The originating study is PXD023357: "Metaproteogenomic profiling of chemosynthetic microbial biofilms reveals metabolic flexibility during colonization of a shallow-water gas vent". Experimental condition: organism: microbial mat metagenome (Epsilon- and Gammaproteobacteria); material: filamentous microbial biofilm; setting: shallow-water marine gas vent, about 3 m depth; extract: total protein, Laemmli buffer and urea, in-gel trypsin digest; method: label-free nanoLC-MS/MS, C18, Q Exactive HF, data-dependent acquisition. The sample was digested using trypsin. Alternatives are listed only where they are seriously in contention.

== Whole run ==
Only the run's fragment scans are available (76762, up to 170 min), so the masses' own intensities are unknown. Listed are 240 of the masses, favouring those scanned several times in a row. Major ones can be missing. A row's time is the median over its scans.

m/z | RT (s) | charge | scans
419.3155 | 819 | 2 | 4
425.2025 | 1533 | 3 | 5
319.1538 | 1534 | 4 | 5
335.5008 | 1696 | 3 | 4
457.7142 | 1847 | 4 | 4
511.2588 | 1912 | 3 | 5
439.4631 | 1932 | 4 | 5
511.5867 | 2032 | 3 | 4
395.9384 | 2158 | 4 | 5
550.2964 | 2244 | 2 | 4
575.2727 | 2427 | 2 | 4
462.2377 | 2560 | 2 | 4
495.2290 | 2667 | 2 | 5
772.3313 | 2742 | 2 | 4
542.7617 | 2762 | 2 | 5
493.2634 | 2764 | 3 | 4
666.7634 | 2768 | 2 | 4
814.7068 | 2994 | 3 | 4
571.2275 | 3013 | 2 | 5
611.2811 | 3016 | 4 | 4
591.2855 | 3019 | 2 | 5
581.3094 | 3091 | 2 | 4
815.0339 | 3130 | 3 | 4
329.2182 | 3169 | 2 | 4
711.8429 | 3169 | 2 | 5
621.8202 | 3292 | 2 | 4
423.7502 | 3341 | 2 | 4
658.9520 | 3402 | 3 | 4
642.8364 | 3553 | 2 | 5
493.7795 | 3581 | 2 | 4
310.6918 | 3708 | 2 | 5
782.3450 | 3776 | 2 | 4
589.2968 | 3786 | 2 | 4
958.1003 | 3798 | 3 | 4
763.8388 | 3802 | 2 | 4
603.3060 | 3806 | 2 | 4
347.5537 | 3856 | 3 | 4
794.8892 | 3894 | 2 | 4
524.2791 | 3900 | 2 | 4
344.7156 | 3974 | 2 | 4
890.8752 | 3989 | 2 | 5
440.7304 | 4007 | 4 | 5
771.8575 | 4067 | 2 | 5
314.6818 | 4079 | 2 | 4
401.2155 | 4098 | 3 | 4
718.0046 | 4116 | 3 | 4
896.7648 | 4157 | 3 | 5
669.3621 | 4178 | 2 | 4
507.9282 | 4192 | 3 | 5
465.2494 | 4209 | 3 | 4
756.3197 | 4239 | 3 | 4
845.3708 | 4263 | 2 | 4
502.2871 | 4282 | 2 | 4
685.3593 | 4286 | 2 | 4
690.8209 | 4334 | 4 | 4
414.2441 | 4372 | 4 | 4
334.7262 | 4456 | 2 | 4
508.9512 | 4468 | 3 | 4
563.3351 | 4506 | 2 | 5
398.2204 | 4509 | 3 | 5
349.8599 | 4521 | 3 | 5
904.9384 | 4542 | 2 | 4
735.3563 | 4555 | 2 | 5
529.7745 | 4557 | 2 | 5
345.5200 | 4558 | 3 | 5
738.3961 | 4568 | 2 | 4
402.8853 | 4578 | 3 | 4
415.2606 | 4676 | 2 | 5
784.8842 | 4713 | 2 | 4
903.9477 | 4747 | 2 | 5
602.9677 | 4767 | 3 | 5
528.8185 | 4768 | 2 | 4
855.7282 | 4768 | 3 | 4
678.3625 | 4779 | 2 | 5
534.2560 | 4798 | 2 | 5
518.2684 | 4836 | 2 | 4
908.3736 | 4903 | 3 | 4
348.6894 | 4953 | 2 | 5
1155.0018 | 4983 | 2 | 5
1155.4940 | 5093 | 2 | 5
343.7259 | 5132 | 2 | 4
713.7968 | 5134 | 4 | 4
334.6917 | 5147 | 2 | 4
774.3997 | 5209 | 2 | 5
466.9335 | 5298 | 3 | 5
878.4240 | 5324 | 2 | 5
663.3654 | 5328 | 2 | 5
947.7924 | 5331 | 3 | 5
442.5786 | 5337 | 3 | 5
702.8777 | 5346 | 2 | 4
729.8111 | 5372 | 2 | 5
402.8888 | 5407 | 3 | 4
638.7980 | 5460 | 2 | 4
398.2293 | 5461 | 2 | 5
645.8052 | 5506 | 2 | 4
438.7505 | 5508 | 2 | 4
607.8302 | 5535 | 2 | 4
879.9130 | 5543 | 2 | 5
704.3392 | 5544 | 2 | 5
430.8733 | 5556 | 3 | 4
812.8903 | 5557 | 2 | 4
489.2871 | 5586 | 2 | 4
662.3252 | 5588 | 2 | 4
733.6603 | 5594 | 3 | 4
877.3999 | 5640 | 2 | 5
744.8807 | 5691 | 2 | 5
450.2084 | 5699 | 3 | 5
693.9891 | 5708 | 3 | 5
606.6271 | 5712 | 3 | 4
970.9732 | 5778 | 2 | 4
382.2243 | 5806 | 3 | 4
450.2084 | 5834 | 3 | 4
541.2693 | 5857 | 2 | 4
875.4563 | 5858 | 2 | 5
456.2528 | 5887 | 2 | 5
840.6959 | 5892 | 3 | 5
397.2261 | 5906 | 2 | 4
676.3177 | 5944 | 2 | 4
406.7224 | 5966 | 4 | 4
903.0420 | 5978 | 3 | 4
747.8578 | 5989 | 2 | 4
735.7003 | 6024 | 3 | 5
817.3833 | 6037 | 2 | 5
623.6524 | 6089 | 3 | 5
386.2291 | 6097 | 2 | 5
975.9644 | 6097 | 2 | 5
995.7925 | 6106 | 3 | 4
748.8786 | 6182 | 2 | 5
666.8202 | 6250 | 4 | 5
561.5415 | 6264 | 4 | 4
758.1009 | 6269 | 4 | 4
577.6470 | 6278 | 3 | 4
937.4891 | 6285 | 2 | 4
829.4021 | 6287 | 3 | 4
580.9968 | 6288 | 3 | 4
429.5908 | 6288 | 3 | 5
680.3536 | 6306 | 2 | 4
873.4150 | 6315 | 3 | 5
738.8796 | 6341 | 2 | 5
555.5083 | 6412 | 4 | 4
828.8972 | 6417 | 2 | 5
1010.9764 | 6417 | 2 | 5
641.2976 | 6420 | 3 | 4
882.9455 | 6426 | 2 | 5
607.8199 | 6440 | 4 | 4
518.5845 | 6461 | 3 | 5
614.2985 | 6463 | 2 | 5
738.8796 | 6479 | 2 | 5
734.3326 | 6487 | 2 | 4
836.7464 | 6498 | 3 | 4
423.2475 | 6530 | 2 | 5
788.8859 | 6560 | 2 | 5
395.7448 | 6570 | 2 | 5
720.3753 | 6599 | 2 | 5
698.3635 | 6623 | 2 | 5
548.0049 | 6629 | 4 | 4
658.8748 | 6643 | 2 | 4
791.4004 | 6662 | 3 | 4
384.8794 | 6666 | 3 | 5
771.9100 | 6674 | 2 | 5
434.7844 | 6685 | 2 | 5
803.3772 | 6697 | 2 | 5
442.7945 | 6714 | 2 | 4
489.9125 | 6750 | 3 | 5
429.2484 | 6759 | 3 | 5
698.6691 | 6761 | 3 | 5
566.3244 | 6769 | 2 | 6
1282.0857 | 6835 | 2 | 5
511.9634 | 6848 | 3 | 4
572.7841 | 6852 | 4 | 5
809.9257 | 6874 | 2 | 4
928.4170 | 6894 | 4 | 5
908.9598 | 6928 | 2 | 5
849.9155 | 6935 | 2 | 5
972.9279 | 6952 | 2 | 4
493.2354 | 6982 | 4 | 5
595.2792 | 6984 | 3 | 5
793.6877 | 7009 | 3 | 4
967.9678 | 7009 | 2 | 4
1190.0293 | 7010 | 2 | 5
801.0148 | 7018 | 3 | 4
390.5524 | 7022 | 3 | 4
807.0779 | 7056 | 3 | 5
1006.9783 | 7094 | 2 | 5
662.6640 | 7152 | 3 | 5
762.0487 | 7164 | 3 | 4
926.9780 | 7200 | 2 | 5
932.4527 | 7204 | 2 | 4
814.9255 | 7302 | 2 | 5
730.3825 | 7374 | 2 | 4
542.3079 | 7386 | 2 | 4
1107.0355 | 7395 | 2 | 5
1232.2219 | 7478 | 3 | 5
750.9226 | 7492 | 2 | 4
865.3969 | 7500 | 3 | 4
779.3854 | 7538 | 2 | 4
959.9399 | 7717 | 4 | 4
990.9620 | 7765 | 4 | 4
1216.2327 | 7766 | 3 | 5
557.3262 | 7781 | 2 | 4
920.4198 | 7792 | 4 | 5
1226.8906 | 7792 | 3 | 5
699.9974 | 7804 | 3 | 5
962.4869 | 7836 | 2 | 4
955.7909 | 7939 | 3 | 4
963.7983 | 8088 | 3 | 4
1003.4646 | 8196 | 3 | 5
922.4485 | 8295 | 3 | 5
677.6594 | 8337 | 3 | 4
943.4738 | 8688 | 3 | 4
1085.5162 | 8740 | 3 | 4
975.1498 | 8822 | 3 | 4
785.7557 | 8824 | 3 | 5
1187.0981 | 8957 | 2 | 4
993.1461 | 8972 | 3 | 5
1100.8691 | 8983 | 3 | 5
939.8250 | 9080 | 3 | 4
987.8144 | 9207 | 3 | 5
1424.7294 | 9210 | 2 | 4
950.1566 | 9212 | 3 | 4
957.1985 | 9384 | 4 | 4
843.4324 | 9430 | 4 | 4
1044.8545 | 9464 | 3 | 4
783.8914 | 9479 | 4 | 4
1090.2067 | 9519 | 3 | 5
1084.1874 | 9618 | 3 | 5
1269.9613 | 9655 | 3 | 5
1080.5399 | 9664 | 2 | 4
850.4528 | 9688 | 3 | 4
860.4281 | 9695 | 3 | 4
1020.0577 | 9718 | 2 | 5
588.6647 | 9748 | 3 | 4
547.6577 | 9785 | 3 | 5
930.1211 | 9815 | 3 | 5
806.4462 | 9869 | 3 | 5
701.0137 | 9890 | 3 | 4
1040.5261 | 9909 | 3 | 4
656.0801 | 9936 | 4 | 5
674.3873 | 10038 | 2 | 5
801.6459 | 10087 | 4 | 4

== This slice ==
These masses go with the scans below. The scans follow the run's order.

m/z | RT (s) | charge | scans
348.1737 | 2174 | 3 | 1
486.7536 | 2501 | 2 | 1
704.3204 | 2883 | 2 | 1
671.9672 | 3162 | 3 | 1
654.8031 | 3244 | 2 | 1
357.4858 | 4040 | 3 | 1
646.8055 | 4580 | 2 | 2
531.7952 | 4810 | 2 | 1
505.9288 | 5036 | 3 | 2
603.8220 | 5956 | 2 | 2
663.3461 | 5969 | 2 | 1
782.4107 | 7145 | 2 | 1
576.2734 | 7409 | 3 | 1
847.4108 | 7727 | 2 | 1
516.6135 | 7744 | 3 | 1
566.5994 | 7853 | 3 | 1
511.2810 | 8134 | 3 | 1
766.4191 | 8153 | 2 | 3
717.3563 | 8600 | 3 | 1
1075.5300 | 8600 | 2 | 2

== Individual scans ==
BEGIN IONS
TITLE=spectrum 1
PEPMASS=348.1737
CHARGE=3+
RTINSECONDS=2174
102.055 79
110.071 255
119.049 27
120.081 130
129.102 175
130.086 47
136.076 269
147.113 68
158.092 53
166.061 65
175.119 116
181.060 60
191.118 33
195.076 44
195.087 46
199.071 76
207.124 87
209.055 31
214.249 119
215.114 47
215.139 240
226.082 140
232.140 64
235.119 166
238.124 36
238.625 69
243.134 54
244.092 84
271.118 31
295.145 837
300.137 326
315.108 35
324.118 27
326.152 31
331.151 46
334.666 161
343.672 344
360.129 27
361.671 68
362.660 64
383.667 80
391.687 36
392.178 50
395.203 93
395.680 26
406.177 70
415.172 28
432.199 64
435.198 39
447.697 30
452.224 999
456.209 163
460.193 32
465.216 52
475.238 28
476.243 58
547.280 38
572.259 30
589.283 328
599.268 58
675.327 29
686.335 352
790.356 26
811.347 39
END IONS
Fragment annotation:
- 102.055: immonium E
- 110.071: immonium H
- 136.076: immonium Y
- 158.092: y1-17
- 175.119: y1
- 195.087: internal HG
- 207.124: internal PH-28
- 215.114: y2-17
- 215.139: a2
- 226.082: internal EN-18
- 232.140: y2
- 235.119: internal PH
- 243.134: b2
- 244.092: internal EN
- 295.145: y5^2+
- 343.672: y6^2+
- 392.178: y7-17^2+
- 395.203: y3
- 415.172: internal HGYG
- 435.198: y4-17
- 452.224: y4
- 456.209: y8-18^2+
- 465.216: y8^2+
- 572.259: y5-17
- 589.283: y5
- 686.335: y6
Assignment: LENPHGYGR
Reliability: 99%
Lower-ranked matches: n/a

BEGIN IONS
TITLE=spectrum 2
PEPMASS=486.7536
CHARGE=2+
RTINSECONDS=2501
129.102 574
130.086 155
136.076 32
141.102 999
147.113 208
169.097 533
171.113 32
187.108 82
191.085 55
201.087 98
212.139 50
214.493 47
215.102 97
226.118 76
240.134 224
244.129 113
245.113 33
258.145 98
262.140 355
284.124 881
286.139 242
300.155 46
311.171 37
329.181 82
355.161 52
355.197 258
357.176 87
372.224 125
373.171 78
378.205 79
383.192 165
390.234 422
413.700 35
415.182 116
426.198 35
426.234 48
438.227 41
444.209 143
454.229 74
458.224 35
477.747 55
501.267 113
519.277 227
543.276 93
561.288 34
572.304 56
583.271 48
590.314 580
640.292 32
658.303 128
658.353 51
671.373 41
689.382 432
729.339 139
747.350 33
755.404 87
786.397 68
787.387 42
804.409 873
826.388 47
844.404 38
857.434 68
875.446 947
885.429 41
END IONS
Fragment annotation:
- 129.102: y1-18
- 130.086: y1-17
- 141.102: a2
- 147.113: y1
- 169.097: b2
- 171.113: internal VA
- 187.108: internal DV-28
- 201.087: internal AE
- 215.102: internal DV
- 240.134: internal EK-18
- 244.129: y2-18
- 245.113: y2-17
- 258.145: internal EK
- 262.140: y2
- 284.124: b3
- 286.139: internal ADV
- 300.155: internal VAE
- 311.171: internal AEK-18
- 329.181: internal AEK
- 355.161: internal EKD-18
- 355.197: a4
- 357.176: internal ADVA
- 372.224: y3-18
- 373.171: internal EKD
- 383.192: b4
- 390.234: y3
- 413.700: b8^2+
- 415.182: internal DVAE
- 426.234: a5
- 438.227: y8^2+
- 444.209: internal AEKD
- 454.229: b5
- 477.747: prec-18^2+
- 501.267: y4-18
- 519.277: y4
- 572.304: y5-18
- 583.271: b6
- 590.314: y5
- 671.373: y6-18
- 689.382: y6
- 786.397: y7-18
- 787.387: y7-17
- 804.409: y7
- 826.388: b8
- 857.434: y8-18
- 875.446: y8
Assignment: PADVAEKDK
Reliability: 99%
Lower-ranked matches: n/a

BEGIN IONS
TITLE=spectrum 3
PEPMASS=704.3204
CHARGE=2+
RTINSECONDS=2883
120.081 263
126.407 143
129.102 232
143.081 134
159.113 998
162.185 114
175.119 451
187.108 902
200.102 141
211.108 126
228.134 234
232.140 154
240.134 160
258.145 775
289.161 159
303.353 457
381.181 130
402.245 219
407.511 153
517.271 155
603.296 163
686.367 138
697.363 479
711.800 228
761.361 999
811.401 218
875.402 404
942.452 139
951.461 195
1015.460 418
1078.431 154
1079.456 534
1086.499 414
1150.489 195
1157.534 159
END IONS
Fragment annotation:
- 143.081: internal AA
- 159.113: a2
- 175.119: y1
- 187.108: b2
- 200.102: internal AAG
- 228.134: internal LN
- 240.134: b3-18
- 258.145: b3
- 289.161: y2
- 381.181: y6^2+
- 402.245: y3
- 517.271: y4
- 697.363: y6-64
- 761.361: y6
- 811.401: y7-64
- 875.402: y7
- 1015.460: y9-64
- 1079.456: y9
- 1086.499: y10-64
- 1150.489: y10
- 1157.534: y11-64
Assignment: SVAAGM[Oxidation]NPM[Oxidation]DLNR
Reliability: 99%
Lower-ranked matches: n/a

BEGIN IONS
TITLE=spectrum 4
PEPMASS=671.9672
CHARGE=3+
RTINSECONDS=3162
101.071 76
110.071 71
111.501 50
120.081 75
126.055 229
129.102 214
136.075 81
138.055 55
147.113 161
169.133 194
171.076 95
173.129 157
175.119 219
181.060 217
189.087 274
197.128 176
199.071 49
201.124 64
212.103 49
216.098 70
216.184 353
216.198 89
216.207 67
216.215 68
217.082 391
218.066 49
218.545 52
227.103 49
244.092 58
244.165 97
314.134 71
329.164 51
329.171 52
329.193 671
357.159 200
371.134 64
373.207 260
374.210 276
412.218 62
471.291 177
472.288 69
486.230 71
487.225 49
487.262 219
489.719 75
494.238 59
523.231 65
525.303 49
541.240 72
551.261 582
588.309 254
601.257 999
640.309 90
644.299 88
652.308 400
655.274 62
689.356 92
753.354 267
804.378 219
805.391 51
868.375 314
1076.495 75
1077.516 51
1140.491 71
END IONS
Fragment annotation:
- 101.071: immonium Q
- 175.119: y1
- 189.087: a2
- 199.071: b2-18
- 212.103: y3^2+
- 217.082: b2
- 314.134: b3
- 357.159: internal PVC[Carbamidomethyl]
- 487.262: y5-64
- 489.719: y9-18^2+
- 494.238: y4
- 551.261: y5
- 588.309: y6-64
- 652.308: y6
- 689.356: y7-64
- 753.354: y7
- 804.378: y8-64
- 868.375: y8
- 1076.495: y11-64
- 1140.491: y11
Assignment: SEPVC[Carbamidomethyl]TTVGSQDTTGAM[Oxidation]TR
Reliability: 99%
Lower-ranked matches: n/a

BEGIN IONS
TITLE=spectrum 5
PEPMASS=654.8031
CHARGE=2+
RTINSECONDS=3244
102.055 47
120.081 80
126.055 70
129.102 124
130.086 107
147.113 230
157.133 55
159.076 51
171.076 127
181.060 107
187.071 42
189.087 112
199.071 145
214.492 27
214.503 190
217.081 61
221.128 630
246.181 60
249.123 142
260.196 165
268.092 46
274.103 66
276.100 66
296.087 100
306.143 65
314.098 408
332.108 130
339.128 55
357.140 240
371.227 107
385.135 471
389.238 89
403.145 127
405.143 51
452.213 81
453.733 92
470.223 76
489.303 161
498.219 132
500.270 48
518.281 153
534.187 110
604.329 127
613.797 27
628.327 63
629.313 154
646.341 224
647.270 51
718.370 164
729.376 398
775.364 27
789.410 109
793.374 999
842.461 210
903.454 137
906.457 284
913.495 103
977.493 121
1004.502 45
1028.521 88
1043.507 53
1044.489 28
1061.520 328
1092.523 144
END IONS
Fragment annotation:
- 102.055: a1
- 129.102: y1-18
- 130.086: y1-17
- 147.113: y1
- 159.076: internal DA-28
- 187.071: internal DA
- 189.087: a2
- 199.071: b2-18
- 217.081: b2
- 260.196: y2
- 274.103: internal SDA
- 276.100: internal M[Oxidation]Q
- 314.098: b3-18
- 332.108: b3
- 371.227: y3-18
- 385.135: b4-18
- 389.238: y3
- 403.145: b4
- 405.143: internal M[Oxidation]QE
- 453.733: y7^2+
- 498.219: b5-18
- 500.270: y4-18
- 518.281: y4
- 534.187: internal M[Oxidation]QEE
- 628.327: y5-18
- 629.313: y5-17
- 646.341: y5
- 729.376: y6-64
- 775.364: y6-18
- 793.374: y6
- 842.461: y7-64
- 906.457: y7
- 913.495: y8-64
- 977.493: y8
- 1028.521: y9-64
- 1092.523: y9
Assignment: ESDAIM[Oxidation]QEELK
Reliability: 99%
Lower-ranked matches: n/a

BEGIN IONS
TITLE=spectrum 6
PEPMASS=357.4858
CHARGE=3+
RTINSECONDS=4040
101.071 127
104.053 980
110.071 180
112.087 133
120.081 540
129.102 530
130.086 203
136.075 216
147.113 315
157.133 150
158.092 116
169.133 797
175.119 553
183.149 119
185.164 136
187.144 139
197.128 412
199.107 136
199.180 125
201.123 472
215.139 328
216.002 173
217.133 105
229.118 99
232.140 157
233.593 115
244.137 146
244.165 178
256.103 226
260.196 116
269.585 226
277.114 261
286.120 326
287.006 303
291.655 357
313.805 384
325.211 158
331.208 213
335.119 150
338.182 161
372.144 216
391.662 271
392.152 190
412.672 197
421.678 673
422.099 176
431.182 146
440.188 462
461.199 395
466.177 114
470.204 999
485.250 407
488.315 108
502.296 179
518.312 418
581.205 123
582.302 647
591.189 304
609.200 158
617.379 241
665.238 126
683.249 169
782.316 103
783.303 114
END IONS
Fragment annotation:
- 104.053: immonium M
- 112.087: immonium R-17
- 158.092: y1-17
- 175.119: y1
- 232.140: y2
- 313.805: y9^3+
- 331.208: y3
- 335.119: y6-17^2+
- 372.144: y7^2+
- 412.672: y8-18^2+
- 421.678: y8^2+
- 461.199: y9-18^2+
- 470.204: y9^2+
- 581.205: a6
- 591.189: b6-18
- 609.200: b6
Assignment: MPVGDAMVGR + a calcium ion in place of two protons (+37.947 Da) (site open)
Reliability: 90%
Lower-ranked matches: n/a

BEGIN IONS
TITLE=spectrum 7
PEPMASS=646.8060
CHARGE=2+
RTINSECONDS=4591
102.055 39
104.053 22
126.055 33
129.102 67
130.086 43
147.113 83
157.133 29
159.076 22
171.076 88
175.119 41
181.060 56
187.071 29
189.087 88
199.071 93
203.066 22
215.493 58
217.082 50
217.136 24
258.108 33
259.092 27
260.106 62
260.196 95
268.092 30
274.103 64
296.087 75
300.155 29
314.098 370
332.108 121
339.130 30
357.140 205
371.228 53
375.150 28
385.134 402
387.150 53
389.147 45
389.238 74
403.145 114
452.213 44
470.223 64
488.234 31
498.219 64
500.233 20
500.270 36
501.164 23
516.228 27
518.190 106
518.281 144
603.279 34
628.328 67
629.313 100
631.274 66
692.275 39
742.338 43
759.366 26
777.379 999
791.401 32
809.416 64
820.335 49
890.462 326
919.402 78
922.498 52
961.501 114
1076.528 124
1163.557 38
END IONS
Against scan 5, this peptide measures about 15.99 Da lighter. Recurring here: that scan's b2, b3, b4, y1, y2, y3 and y4. Shifted by that mass: that scan's y6 to 777.379, y7 to 890.462, y8 to 961.501, y9 to 1076.528.
Fragment annotation:
- 102.055: a1
- 104.053: immonium M
- 129.102: y1-18
- 130.086: y1-17
- 147.113: y1
- 159.076: internal DA-28
- 187.071: internal DA
- 189.087: a2
- 199.071: b2-18
- 203.066: internal SD
- 217.082: b2
- 258.108: internal QE
- 259.092: internal EE
- 260.106: internal MQ
- 260.196: y2
- 274.103: internal SDA
- 300.155: internal DAI
- 314.098: b3-18
- 332.108: b3
- 371.228: y3-18
- 375.150: a4
- 385.134: b4-18
- 387.150: internal QEE
- 389.147: internal MQE
- 389.238: y3
- 403.145: b4
- 488.234: a5
- 498.219: b5-18
- 500.233: internal QEEL
- 500.270: y4-18
- 516.228: b5
- 518.190: internal MQEE
- 518.281: y4
- 628.328: y5-18
- 629.313: y5-17
- 759.366: y6-18
- 777.379: y6
- 890.462: y7
- 961.501: y8
- 1076.528: y9
- 1163.557: y10
Assignment: ESDAIMQEELK
Reliability: 99%
Lower-ranked matches: n/a
Further peaks fit a co-eluting peptide: LTHIETNIVVQC[Carbamidomethyl]QNDR [z=3] - y1 175.119, y5 692.275, b7 809.416, y6 820.335, y7 919.402, b8 922.498

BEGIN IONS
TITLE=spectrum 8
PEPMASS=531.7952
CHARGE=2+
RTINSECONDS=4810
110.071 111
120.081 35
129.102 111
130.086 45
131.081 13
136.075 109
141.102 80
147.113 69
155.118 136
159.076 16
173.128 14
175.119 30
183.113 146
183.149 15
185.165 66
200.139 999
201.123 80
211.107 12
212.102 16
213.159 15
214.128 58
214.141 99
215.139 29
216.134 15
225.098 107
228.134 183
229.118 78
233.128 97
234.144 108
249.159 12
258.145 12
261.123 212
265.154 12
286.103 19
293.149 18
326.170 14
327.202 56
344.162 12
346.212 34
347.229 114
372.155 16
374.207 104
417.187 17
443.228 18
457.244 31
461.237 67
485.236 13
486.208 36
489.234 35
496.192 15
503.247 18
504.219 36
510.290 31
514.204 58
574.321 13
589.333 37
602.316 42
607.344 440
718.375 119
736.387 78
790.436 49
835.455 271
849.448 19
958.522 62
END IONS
Fragment annotation:
- 129.102: y1-18
- 130.086: y1-17
- 136.075: immonium Y
- 147.113: y1
- 173.128: internal IS-28
- 183.113: internal IS-18
- 185.165: internal IV-28
- 200.139: a2
- 201.123: internal IS
- 211.107: b2-17
- 213.159: internal IV
- 216.134: y2-18
- 228.134: b2
- 229.118: internal VE
- 233.128: internal PY-28
- 234.144: y2
- 261.123: internal PY
- 326.170: internal VEP
- 327.202: b3
- 347.229: y3
- 374.207: internal PYI
- 461.237: internal PYIS
- 489.234: internal VEPY
- 503.247: internal EPYI
- 510.290: y4
- 589.333: y5-18
- 607.344: y5
- 718.375: y6-18
- 736.387: y6
- 835.455: y7
Assignment: NIVEPYISK
Reliability: 99%
Lower-ranked matches: n/a

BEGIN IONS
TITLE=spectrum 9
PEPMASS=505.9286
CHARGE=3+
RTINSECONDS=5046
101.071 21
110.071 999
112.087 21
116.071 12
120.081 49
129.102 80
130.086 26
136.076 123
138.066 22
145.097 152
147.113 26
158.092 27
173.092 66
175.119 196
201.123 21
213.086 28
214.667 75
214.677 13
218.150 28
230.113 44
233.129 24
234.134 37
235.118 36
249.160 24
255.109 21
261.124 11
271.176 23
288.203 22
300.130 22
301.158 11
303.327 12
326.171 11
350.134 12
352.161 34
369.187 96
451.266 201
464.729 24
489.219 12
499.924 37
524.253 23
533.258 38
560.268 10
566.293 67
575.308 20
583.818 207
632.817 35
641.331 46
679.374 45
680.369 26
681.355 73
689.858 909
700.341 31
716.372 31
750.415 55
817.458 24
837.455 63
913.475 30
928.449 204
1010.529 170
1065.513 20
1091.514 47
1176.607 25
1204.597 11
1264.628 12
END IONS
Fragment annotation:
- 110.071: immonium H
- 112.087: immonium R-17
- 136.076: immonium Y
- 158.092: y1-17
- 175.119: y1
- 213.086: internal PD
- 233.129: internal PY-28
- 235.118: b2
- 261.124: internal PY
- 271.176: y2-17
- 288.203: y2
- 369.187: internal PDR
- 451.266: y3
- 489.219: b4-17
- 499.924: prec-18^3+
- 524.253: b9-18^2+
- 533.258: b9^2+
- 560.268: internal PYALD
- 566.293: y4
- 575.308: y9-17^2+
- 583.818: y9^2+
- 632.817: y10-17^2+
- 641.331: y10^2+
- 679.374: y5
- 689.858: y11^2+
- 700.341: internal PDRPYA
- 750.415: y6
- 913.475: y7
- 1010.529: y8
- 1065.513: b9
- 1264.628: y10-17
Assignment: HPDRPYALDYIR
Reliability: 99%
Lower-ranked matches: n/a

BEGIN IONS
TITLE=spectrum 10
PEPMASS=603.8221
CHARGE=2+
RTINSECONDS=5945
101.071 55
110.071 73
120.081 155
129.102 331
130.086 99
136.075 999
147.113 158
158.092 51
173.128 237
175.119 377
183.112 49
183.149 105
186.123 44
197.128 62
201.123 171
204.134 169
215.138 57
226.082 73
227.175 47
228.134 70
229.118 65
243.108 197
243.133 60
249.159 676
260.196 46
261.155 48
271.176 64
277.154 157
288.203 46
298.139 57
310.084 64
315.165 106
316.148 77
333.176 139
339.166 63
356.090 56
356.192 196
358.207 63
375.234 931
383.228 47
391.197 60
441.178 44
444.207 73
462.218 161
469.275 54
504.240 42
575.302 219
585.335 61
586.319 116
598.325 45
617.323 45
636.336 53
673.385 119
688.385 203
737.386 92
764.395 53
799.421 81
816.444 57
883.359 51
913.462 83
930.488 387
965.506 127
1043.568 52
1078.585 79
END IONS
Fragment annotation:
- 101.071: immonium Q
- 129.102: y1-18
- 130.086: y1-17
- 136.075: immonium Y
- 147.113: y1
- 186.123: y2-18
- 204.134: y2
- 215.138: internal LE-28
- 227.175: internal LL
- 228.134: internal IN
- 243.108: internal NQ
- 243.133: internal LE
- 249.159: a2
- 277.154: b2
- 315.165: y3-18
- 316.148: y3-17
- 333.176: y3
- 356.192: internal INQ
- 391.197: b3
- 444.207: y4-18
- 462.218: y4
- 469.275: internal INQL
- 575.302: y5
- 688.385: y6
- 799.421: y7-17
- 816.444: y7
- 913.462: y8-17
- 930.488: y8
- 1043.568: y9
Assignment: YINQLLEEGK
Reliability: 99%
Lower-ranked matches: n/a

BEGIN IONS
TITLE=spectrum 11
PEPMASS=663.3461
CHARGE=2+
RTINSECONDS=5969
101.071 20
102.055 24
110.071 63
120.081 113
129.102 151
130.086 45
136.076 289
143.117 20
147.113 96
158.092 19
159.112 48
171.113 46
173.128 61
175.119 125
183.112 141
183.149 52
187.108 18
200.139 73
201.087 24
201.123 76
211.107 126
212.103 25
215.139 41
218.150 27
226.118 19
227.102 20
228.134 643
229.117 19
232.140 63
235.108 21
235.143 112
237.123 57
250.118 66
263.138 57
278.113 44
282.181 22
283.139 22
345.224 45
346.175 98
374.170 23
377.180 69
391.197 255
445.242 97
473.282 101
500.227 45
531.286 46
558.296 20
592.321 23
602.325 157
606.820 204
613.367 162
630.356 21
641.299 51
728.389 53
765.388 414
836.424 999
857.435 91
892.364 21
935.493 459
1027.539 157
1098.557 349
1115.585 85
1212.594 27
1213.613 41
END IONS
Fragment annotation:
- 101.071: immonium Q
- 102.055: immonium E
- 136.076: immonium Y
- 143.117: internal VA-28
- 158.092: y1-17
- 171.113: internal VA
- 175.119: y1
- 200.139: a2
- 211.107: b2-17
- 228.134: b2
- 232.140: y2
- 235.108: internal AY
- 235.143: internal YV-28
- 250.118: internal NY-28
- 263.138: internal YV
- 278.113: internal NY
- 345.224: y3
- 374.170: b3-17
- 377.180: internal NYV
- 391.197: b3
- 473.282: y4
- 602.325: y5
- 765.388: y6
- 836.424: y7
- 935.493: y8
- 1098.557: y9
- 1212.594: y10
Assignment: LNYVAYEQIGR
Reliability: 99%
Lower-ranked matches: n/a

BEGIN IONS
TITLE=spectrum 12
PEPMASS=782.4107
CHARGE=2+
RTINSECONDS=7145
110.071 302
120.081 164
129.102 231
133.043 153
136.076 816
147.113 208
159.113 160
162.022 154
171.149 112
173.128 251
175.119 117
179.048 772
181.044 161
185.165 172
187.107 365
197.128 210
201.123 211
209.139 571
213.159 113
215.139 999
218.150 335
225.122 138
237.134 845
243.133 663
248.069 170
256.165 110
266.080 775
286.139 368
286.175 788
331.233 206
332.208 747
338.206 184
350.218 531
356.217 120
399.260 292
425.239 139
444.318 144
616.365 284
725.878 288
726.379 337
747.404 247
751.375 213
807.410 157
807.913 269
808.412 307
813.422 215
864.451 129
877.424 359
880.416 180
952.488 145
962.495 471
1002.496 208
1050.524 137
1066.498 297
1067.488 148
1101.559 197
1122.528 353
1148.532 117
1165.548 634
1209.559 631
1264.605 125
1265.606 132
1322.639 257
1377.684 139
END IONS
Fragment annotation:
- 129.102: y1-18
- 147.113: y1
- 159.113: a2
- 187.107: b2
- 201.123: y2-17
- 218.150: y2
- 286.175: b3
- 399.260: b4
- 877.424: y8-18
- 1002.496: y11-64
- 1066.498: y11
- 1148.532: y12-17
Assignment: SVVIVGGGW[Oxidation]GGLTM[Oxidation]AK
Reliability: 35%
Lower-ranked matches: n/a

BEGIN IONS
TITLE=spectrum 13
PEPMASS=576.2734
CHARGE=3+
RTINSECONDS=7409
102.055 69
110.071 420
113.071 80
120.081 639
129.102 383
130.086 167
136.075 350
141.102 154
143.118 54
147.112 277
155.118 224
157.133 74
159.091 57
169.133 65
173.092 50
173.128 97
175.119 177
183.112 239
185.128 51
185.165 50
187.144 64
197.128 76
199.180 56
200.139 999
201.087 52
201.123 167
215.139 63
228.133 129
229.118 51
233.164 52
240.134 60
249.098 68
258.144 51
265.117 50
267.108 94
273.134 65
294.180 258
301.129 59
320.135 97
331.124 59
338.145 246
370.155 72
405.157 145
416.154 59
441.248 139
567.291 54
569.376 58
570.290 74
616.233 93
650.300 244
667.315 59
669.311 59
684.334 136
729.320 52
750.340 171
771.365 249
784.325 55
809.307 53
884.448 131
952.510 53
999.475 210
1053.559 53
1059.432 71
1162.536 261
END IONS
Fragment annotation: none made
Assignment: no peptide assigned

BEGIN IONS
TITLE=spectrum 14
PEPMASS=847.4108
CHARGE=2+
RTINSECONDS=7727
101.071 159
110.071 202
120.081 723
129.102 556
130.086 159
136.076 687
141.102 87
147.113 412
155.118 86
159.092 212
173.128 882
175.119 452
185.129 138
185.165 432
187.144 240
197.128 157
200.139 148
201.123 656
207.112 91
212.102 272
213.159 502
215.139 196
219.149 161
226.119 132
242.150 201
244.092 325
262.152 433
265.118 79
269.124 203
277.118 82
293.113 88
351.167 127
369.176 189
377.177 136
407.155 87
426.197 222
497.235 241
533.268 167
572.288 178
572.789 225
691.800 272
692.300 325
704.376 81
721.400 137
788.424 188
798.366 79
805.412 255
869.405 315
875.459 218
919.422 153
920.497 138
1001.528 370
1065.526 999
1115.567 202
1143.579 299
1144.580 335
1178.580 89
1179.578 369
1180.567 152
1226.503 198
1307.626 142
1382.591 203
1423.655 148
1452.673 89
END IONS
Fragment annotation:
- 120.081: immonium F
- 129.102: y1-18
- 130.086: y1-17
- 147.113: y1
- 173.128: a2
- 201.123: b2
- 244.092: internal ADG
- 369.176: b4-18
- 426.197: b5-18
- 497.235: b6-18
- 533.268: y9^2+
- 798.366: y6
- 805.412: y7-64
- 869.405: y7
- 1001.528: y9-64
- 1065.526: y9
- 1115.567: y10-64
- 1179.578: y10
- 1307.626: y12
Assignment: SLADGANPVAM[Oxidation]EFLDK
Reliability: 90%
Lower-ranked matches: n/a
Further peaks fit a co-eluting peptide: YENFIQTDASINPGNSGGALIDSR [z=3] - y1 175.119, y2 262.152, b2 293.113, y3 377.177, b3 407.155, y8 788.424, y9 875.459, y12 1143.579

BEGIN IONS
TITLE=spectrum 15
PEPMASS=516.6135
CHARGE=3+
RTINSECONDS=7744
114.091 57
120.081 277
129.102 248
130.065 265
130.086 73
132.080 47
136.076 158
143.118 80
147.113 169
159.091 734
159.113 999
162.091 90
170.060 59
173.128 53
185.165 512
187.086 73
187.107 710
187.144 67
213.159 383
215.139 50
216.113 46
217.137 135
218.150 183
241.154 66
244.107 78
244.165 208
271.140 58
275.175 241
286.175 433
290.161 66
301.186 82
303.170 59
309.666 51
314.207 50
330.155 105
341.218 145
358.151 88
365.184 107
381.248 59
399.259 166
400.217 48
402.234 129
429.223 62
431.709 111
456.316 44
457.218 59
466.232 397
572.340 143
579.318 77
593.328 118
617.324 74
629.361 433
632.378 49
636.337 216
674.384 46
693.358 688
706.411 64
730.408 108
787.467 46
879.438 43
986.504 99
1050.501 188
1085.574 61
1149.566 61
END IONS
Fragment annotation:
- 129.102: y1-18
- 130.086: y1-17
- 147.113: y1
- 159.091: immonium W
- 159.113: a2
- 185.165: internal VI-28
- 187.107: b2
- 187.144: internal LT-28
- 213.159: internal VI
- 215.139: internal LT
- 216.113: internal GW-28
- 218.150: y2
- 244.107: internal GW
- 271.140: internal VGGG
- 286.175: b3
- 290.161: y5^2+
- 301.186: y3-64
- 309.666: y6-18^2+
- 358.151: internal GGGW
- 365.184: y3
- 381.248: b4-18
- 399.259: b4
- 402.234: y4-64
- 431.709: y8-17^2+
- 466.232: y4
- 572.340: y6-64
- 579.318: y5
- 629.361: y7-64
- 636.337: y6
- 693.358: y7
- 879.438: y8
- 986.504: y11-64
- 1050.501: y11
- 1085.574: y12-64
- 1149.566: y12
Assignment: SVVIVGGGWGGLTM[Oxidation]AK
Reliability: 99%
Lower-ranked matches: n/a

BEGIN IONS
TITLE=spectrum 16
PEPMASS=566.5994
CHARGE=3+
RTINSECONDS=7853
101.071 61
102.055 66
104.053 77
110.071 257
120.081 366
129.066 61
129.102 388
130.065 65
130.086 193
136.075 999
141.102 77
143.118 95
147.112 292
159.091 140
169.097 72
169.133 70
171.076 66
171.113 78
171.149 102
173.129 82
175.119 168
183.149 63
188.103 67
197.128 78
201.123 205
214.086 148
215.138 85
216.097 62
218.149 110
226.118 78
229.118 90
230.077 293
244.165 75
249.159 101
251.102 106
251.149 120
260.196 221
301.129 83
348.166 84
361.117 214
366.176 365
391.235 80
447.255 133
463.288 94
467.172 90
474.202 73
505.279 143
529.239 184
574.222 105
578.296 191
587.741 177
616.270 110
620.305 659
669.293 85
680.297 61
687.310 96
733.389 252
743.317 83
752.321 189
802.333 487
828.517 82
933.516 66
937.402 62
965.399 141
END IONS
Fragment annotation:
- 104.053: immonium M
- 110.071: immonium H
- 129.102: y1-18
- 130.086: y1-17
- 136.075: immonium Y
- 147.112: y1
- 201.123: a2
- 229.118: b2
- 230.077: internal DN
- 251.102: internal YS
- 251.149: internal LH
- 260.196: y2
- 301.129: internal HY
- 348.166: b3-18
- 361.117: internal DNM
- 366.176: b3
- 391.235: y3
- 474.202: internal IDNM
- 505.279: y4
- 529.239: b4
- 616.270: b5
- 620.305: y5
- 669.293: b6-18
- 687.310: b6
- 733.389: y6
- 802.333: b7
- 937.402: a8
- 965.399: b8
Assignment: DLHYSADYIDNMLK
Reliability: 99%
Lower-ranked matches: n/a

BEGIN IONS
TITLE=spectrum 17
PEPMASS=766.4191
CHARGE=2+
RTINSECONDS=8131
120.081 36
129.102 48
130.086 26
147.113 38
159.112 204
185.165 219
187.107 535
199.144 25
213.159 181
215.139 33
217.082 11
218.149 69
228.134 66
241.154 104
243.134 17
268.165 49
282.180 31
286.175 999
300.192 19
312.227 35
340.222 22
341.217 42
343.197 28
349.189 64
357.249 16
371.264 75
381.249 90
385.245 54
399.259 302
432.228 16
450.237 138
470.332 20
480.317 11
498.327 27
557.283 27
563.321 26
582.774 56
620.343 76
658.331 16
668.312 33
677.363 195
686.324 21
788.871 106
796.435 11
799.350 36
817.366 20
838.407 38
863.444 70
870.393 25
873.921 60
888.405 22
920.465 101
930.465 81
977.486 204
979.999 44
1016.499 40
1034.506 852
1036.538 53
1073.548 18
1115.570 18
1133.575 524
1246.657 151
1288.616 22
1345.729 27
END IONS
Against scan 15, this peptide measures about 16.00 Da lighter. Recurring here: that scan's b2, b3, b4, y1 and y2. Shifted by that mass: that scan's y3 to 349.189, y4 to 450.237, y5 to 563.321, y6 to 620.343, y7 to 677.363.
Fragment annotation:
- 129.102: y1-18
- 130.086: y1-17
- 147.113: y1
- 159.112: a2
- 185.165: internal VI-28
- 187.107: b2
- 199.144: internal VV
- 213.159: internal VI
- 215.139: internal LT
- 218.149: y2
- 228.134: internal GGL
- 268.165: b3-18
- 286.175: b3
- 312.227: internal VVI
- 349.189: y3
- 371.264: a4
- 381.249: b4-18
- 399.259: b4
- 432.228: y8^2+
- 450.237: y4
- 470.332: a5
- 480.317: b5-18
- 498.327: b5
- 563.321: y5
- 620.343: y6
- 677.363: y7
- 863.444: y8
- 920.465: y9
- 977.486: y10
- 1016.499: y11-18
- 1034.506: y11
- 1115.570: y12-18
- 1133.575: y12
- 1246.657: y13
- 1345.729: y14
Assignment: SVVIVGGGWGGLTMAK
Reliability: 99%
Lower-ranked matches: n/a

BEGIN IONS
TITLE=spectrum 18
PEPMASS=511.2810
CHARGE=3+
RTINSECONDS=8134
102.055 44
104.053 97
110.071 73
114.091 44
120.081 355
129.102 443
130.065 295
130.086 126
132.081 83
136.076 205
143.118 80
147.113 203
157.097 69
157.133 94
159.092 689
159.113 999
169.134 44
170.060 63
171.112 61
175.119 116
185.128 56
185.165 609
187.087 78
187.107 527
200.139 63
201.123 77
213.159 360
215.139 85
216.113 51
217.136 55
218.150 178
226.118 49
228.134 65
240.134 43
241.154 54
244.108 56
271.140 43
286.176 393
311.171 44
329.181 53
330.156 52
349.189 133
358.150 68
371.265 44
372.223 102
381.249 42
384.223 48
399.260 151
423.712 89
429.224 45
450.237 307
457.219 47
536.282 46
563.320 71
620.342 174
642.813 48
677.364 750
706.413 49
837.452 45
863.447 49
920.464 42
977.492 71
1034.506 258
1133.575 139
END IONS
The same neutral mass as scan 17, at another charge and at about the same time. Shared peaks include that scan's y5, y6, y7, y8, y9, y10, y11 and y12.
Fragment annotation:
- 104.053: immonium M
- 129.102: y1-18
- 130.086: y1-17
- 143.118: internal GL-28
- 147.113: y1
- 157.097: internal VG
- 159.092: immonium W
- 159.113: a2
- 171.112: internal GL
- 185.165: internal VI-28
- 187.107: b2
- 200.139: y2-18
- 201.123: y2-17
- 213.159: internal VI
- 215.139: internal LT
- 216.113: internal GW-28
- 218.150: y2
- 228.134: internal GGL
- 244.108: internal GW
- 271.140: internal VGGG
- 286.176: b3
- 329.181: internal GGLT
- 349.189: y3
- 358.150: internal GGGW
- 371.265: a4
- 381.249: b4-18
- 399.260: b4
- 423.712: y8-17^2+
- 450.237: y4
- 563.320: y5
- 620.342: y6
- 677.364: y7
- 863.447: y8
- 920.464: y9
- 977.492: y10
- 1034.506: y11
- 1133.575: y12
Assignment: SVVIVGGGWGGLTMAK
Reliability: 99%
Lower-ranked matches: n/a

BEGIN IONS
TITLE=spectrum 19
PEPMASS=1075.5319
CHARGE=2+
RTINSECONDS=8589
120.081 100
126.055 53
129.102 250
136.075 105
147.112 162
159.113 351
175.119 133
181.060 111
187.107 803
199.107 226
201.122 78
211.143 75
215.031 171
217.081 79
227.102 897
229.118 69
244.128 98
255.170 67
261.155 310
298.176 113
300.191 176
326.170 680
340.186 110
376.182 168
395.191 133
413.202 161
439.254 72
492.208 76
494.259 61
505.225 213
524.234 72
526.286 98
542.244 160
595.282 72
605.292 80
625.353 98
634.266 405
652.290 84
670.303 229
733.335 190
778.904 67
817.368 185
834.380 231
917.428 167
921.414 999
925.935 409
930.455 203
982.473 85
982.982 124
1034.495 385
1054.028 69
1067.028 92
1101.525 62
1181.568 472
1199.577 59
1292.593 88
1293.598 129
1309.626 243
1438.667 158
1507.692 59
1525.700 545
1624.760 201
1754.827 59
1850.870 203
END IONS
Fragment annotation:
- 120.081: immonium F
- 129.102: y1-18
- 147.112: y1
- 159.113: a2
- 187.107: b2
- 199.107: internal PE-28
- 201.122: internal IS
- 211.143: internal LP
- 217.081: internal SE
- 227.102: internal PE
- 229.118: internal EV
- 244.128: y2-17
- 261.155: y2
- 300.191: b3
- 326.170: internal PEV
- 340.186: internal LPE
- 376.182: y3
- 413.202: internal PEVS
- 439.254: internal VLPE
- 492.208: internal SEQF
- 505.225: y4
- 526.286: b5
- 542.244: internal PEVSE
- 625.353: b6
- 634.266: y5
- 670.303: internal PEVSEQ
- 733.335: y6
- 834.380: y7
- 917.428: y16-17^2+
- 921.414: y8
- 925.935: y16^2+
- 982.473: y17^2+
- 982.982: y17^2+ 13C
- 1034.495: y9
- 1181.568: y10
- 1292.593: y11-17
- 1293.598: y11-17 13C
- 1309.626: y11
- 1438.667: y12
- 1507.692: y13-18
- 1525.700: y13
- 1624.760: y14
- 1850.870: y16
Assignment: SVLPEVSEQFISTVEEDNK
Reliability: 99%
Lower-ranked matches: n/a

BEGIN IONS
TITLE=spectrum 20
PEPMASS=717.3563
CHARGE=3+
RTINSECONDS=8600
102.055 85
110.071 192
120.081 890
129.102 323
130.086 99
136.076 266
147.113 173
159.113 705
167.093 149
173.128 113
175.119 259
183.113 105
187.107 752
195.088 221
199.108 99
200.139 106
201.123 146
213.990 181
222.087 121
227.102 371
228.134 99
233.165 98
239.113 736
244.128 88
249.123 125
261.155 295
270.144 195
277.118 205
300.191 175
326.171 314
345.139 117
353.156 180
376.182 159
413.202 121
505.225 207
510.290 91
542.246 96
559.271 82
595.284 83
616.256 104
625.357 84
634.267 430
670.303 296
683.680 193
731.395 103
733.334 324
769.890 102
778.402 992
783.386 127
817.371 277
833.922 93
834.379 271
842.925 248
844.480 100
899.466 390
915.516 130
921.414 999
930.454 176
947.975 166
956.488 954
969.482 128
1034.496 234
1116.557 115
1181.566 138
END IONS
The same neutral mass as scan 19, at another charge and at about the same time. The peaks in common include scan 19's y3, y4, y5, y6, y7, y8, y9 and y10.
Fragment annotation:
- 102.055: immonium E
- 120.081: immonium F
- 129.102: y1-18
- 130.086: y1-17
- 147.113: y1
- 159.113: a2
- 173.128: internal IS-28
- 183.113: internal IS-18
- 187.107: b2
- 199.108: internal PE-28
- 201.123: internal IS
- 227.102: internal PE
- 244.128: y2-17
- 261.155: y2
- 300.191: b3
- 326.171: internal PEV
- 345.139: internal SEQ
- 376.182: y3
- 413.202: internal PEVS
- 505.225: y4
- 542.246: internal PEVSE
- 616.256: y5-18
- 625.357: b6
- 634.267: y5
- 670.303: internal PEVSEQ
- 733.334: y6
- 834.379: y7
- 921.414: y8
- 969.482: b9
- 1034.496: y9
- 1116.557: b10
- 1181.566: y10
Assignment: SVLPEVSEQFISTVEEDNK
Reliability: 99%
Lower-ranked matches: n/a

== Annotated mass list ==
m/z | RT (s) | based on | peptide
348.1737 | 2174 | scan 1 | LENPHGYGR
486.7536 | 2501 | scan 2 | PADVAEKDK
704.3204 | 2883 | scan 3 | SVAAGM[Oxidation]NPM[Oxidation]DLNR
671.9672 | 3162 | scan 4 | SEPVC[Carbamidomethyl]TTVGSQDTTGAM[Oxidation]TR
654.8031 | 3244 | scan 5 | ESDAIM[Oxidation]QEELK
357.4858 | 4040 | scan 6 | MPVGDAMVGR with a calcium ion in place of two protons (+37.947 Da) (unlocalised)
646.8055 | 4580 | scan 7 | ESDAIMQEELK
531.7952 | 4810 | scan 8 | NIVEPYISK
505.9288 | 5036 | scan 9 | HPDRPYALDYIR
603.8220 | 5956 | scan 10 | YINQLLEEGK
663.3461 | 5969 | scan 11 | LNYVAYEQIGR
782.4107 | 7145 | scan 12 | SVVIVGGGW[Oxidation]GGLTM[Oxidation]AK (only a guess)
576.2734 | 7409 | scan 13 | unlabelled
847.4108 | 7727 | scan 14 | SLADGANPVAM[Oxidation]EFLDK
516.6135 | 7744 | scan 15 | SVVIVGGGWGGLTM[Oxidation]AK
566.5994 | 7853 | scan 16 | DLHYSADYIDNMLK
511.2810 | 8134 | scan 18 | SVVIVGGGWGGLTMAK
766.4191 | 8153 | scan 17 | SVVIVGGGWGGLTMAK
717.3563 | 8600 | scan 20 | SVLPEVSEQFISTVEEDNK
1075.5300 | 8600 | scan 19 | SVLPEVSEQFISTVEEDNK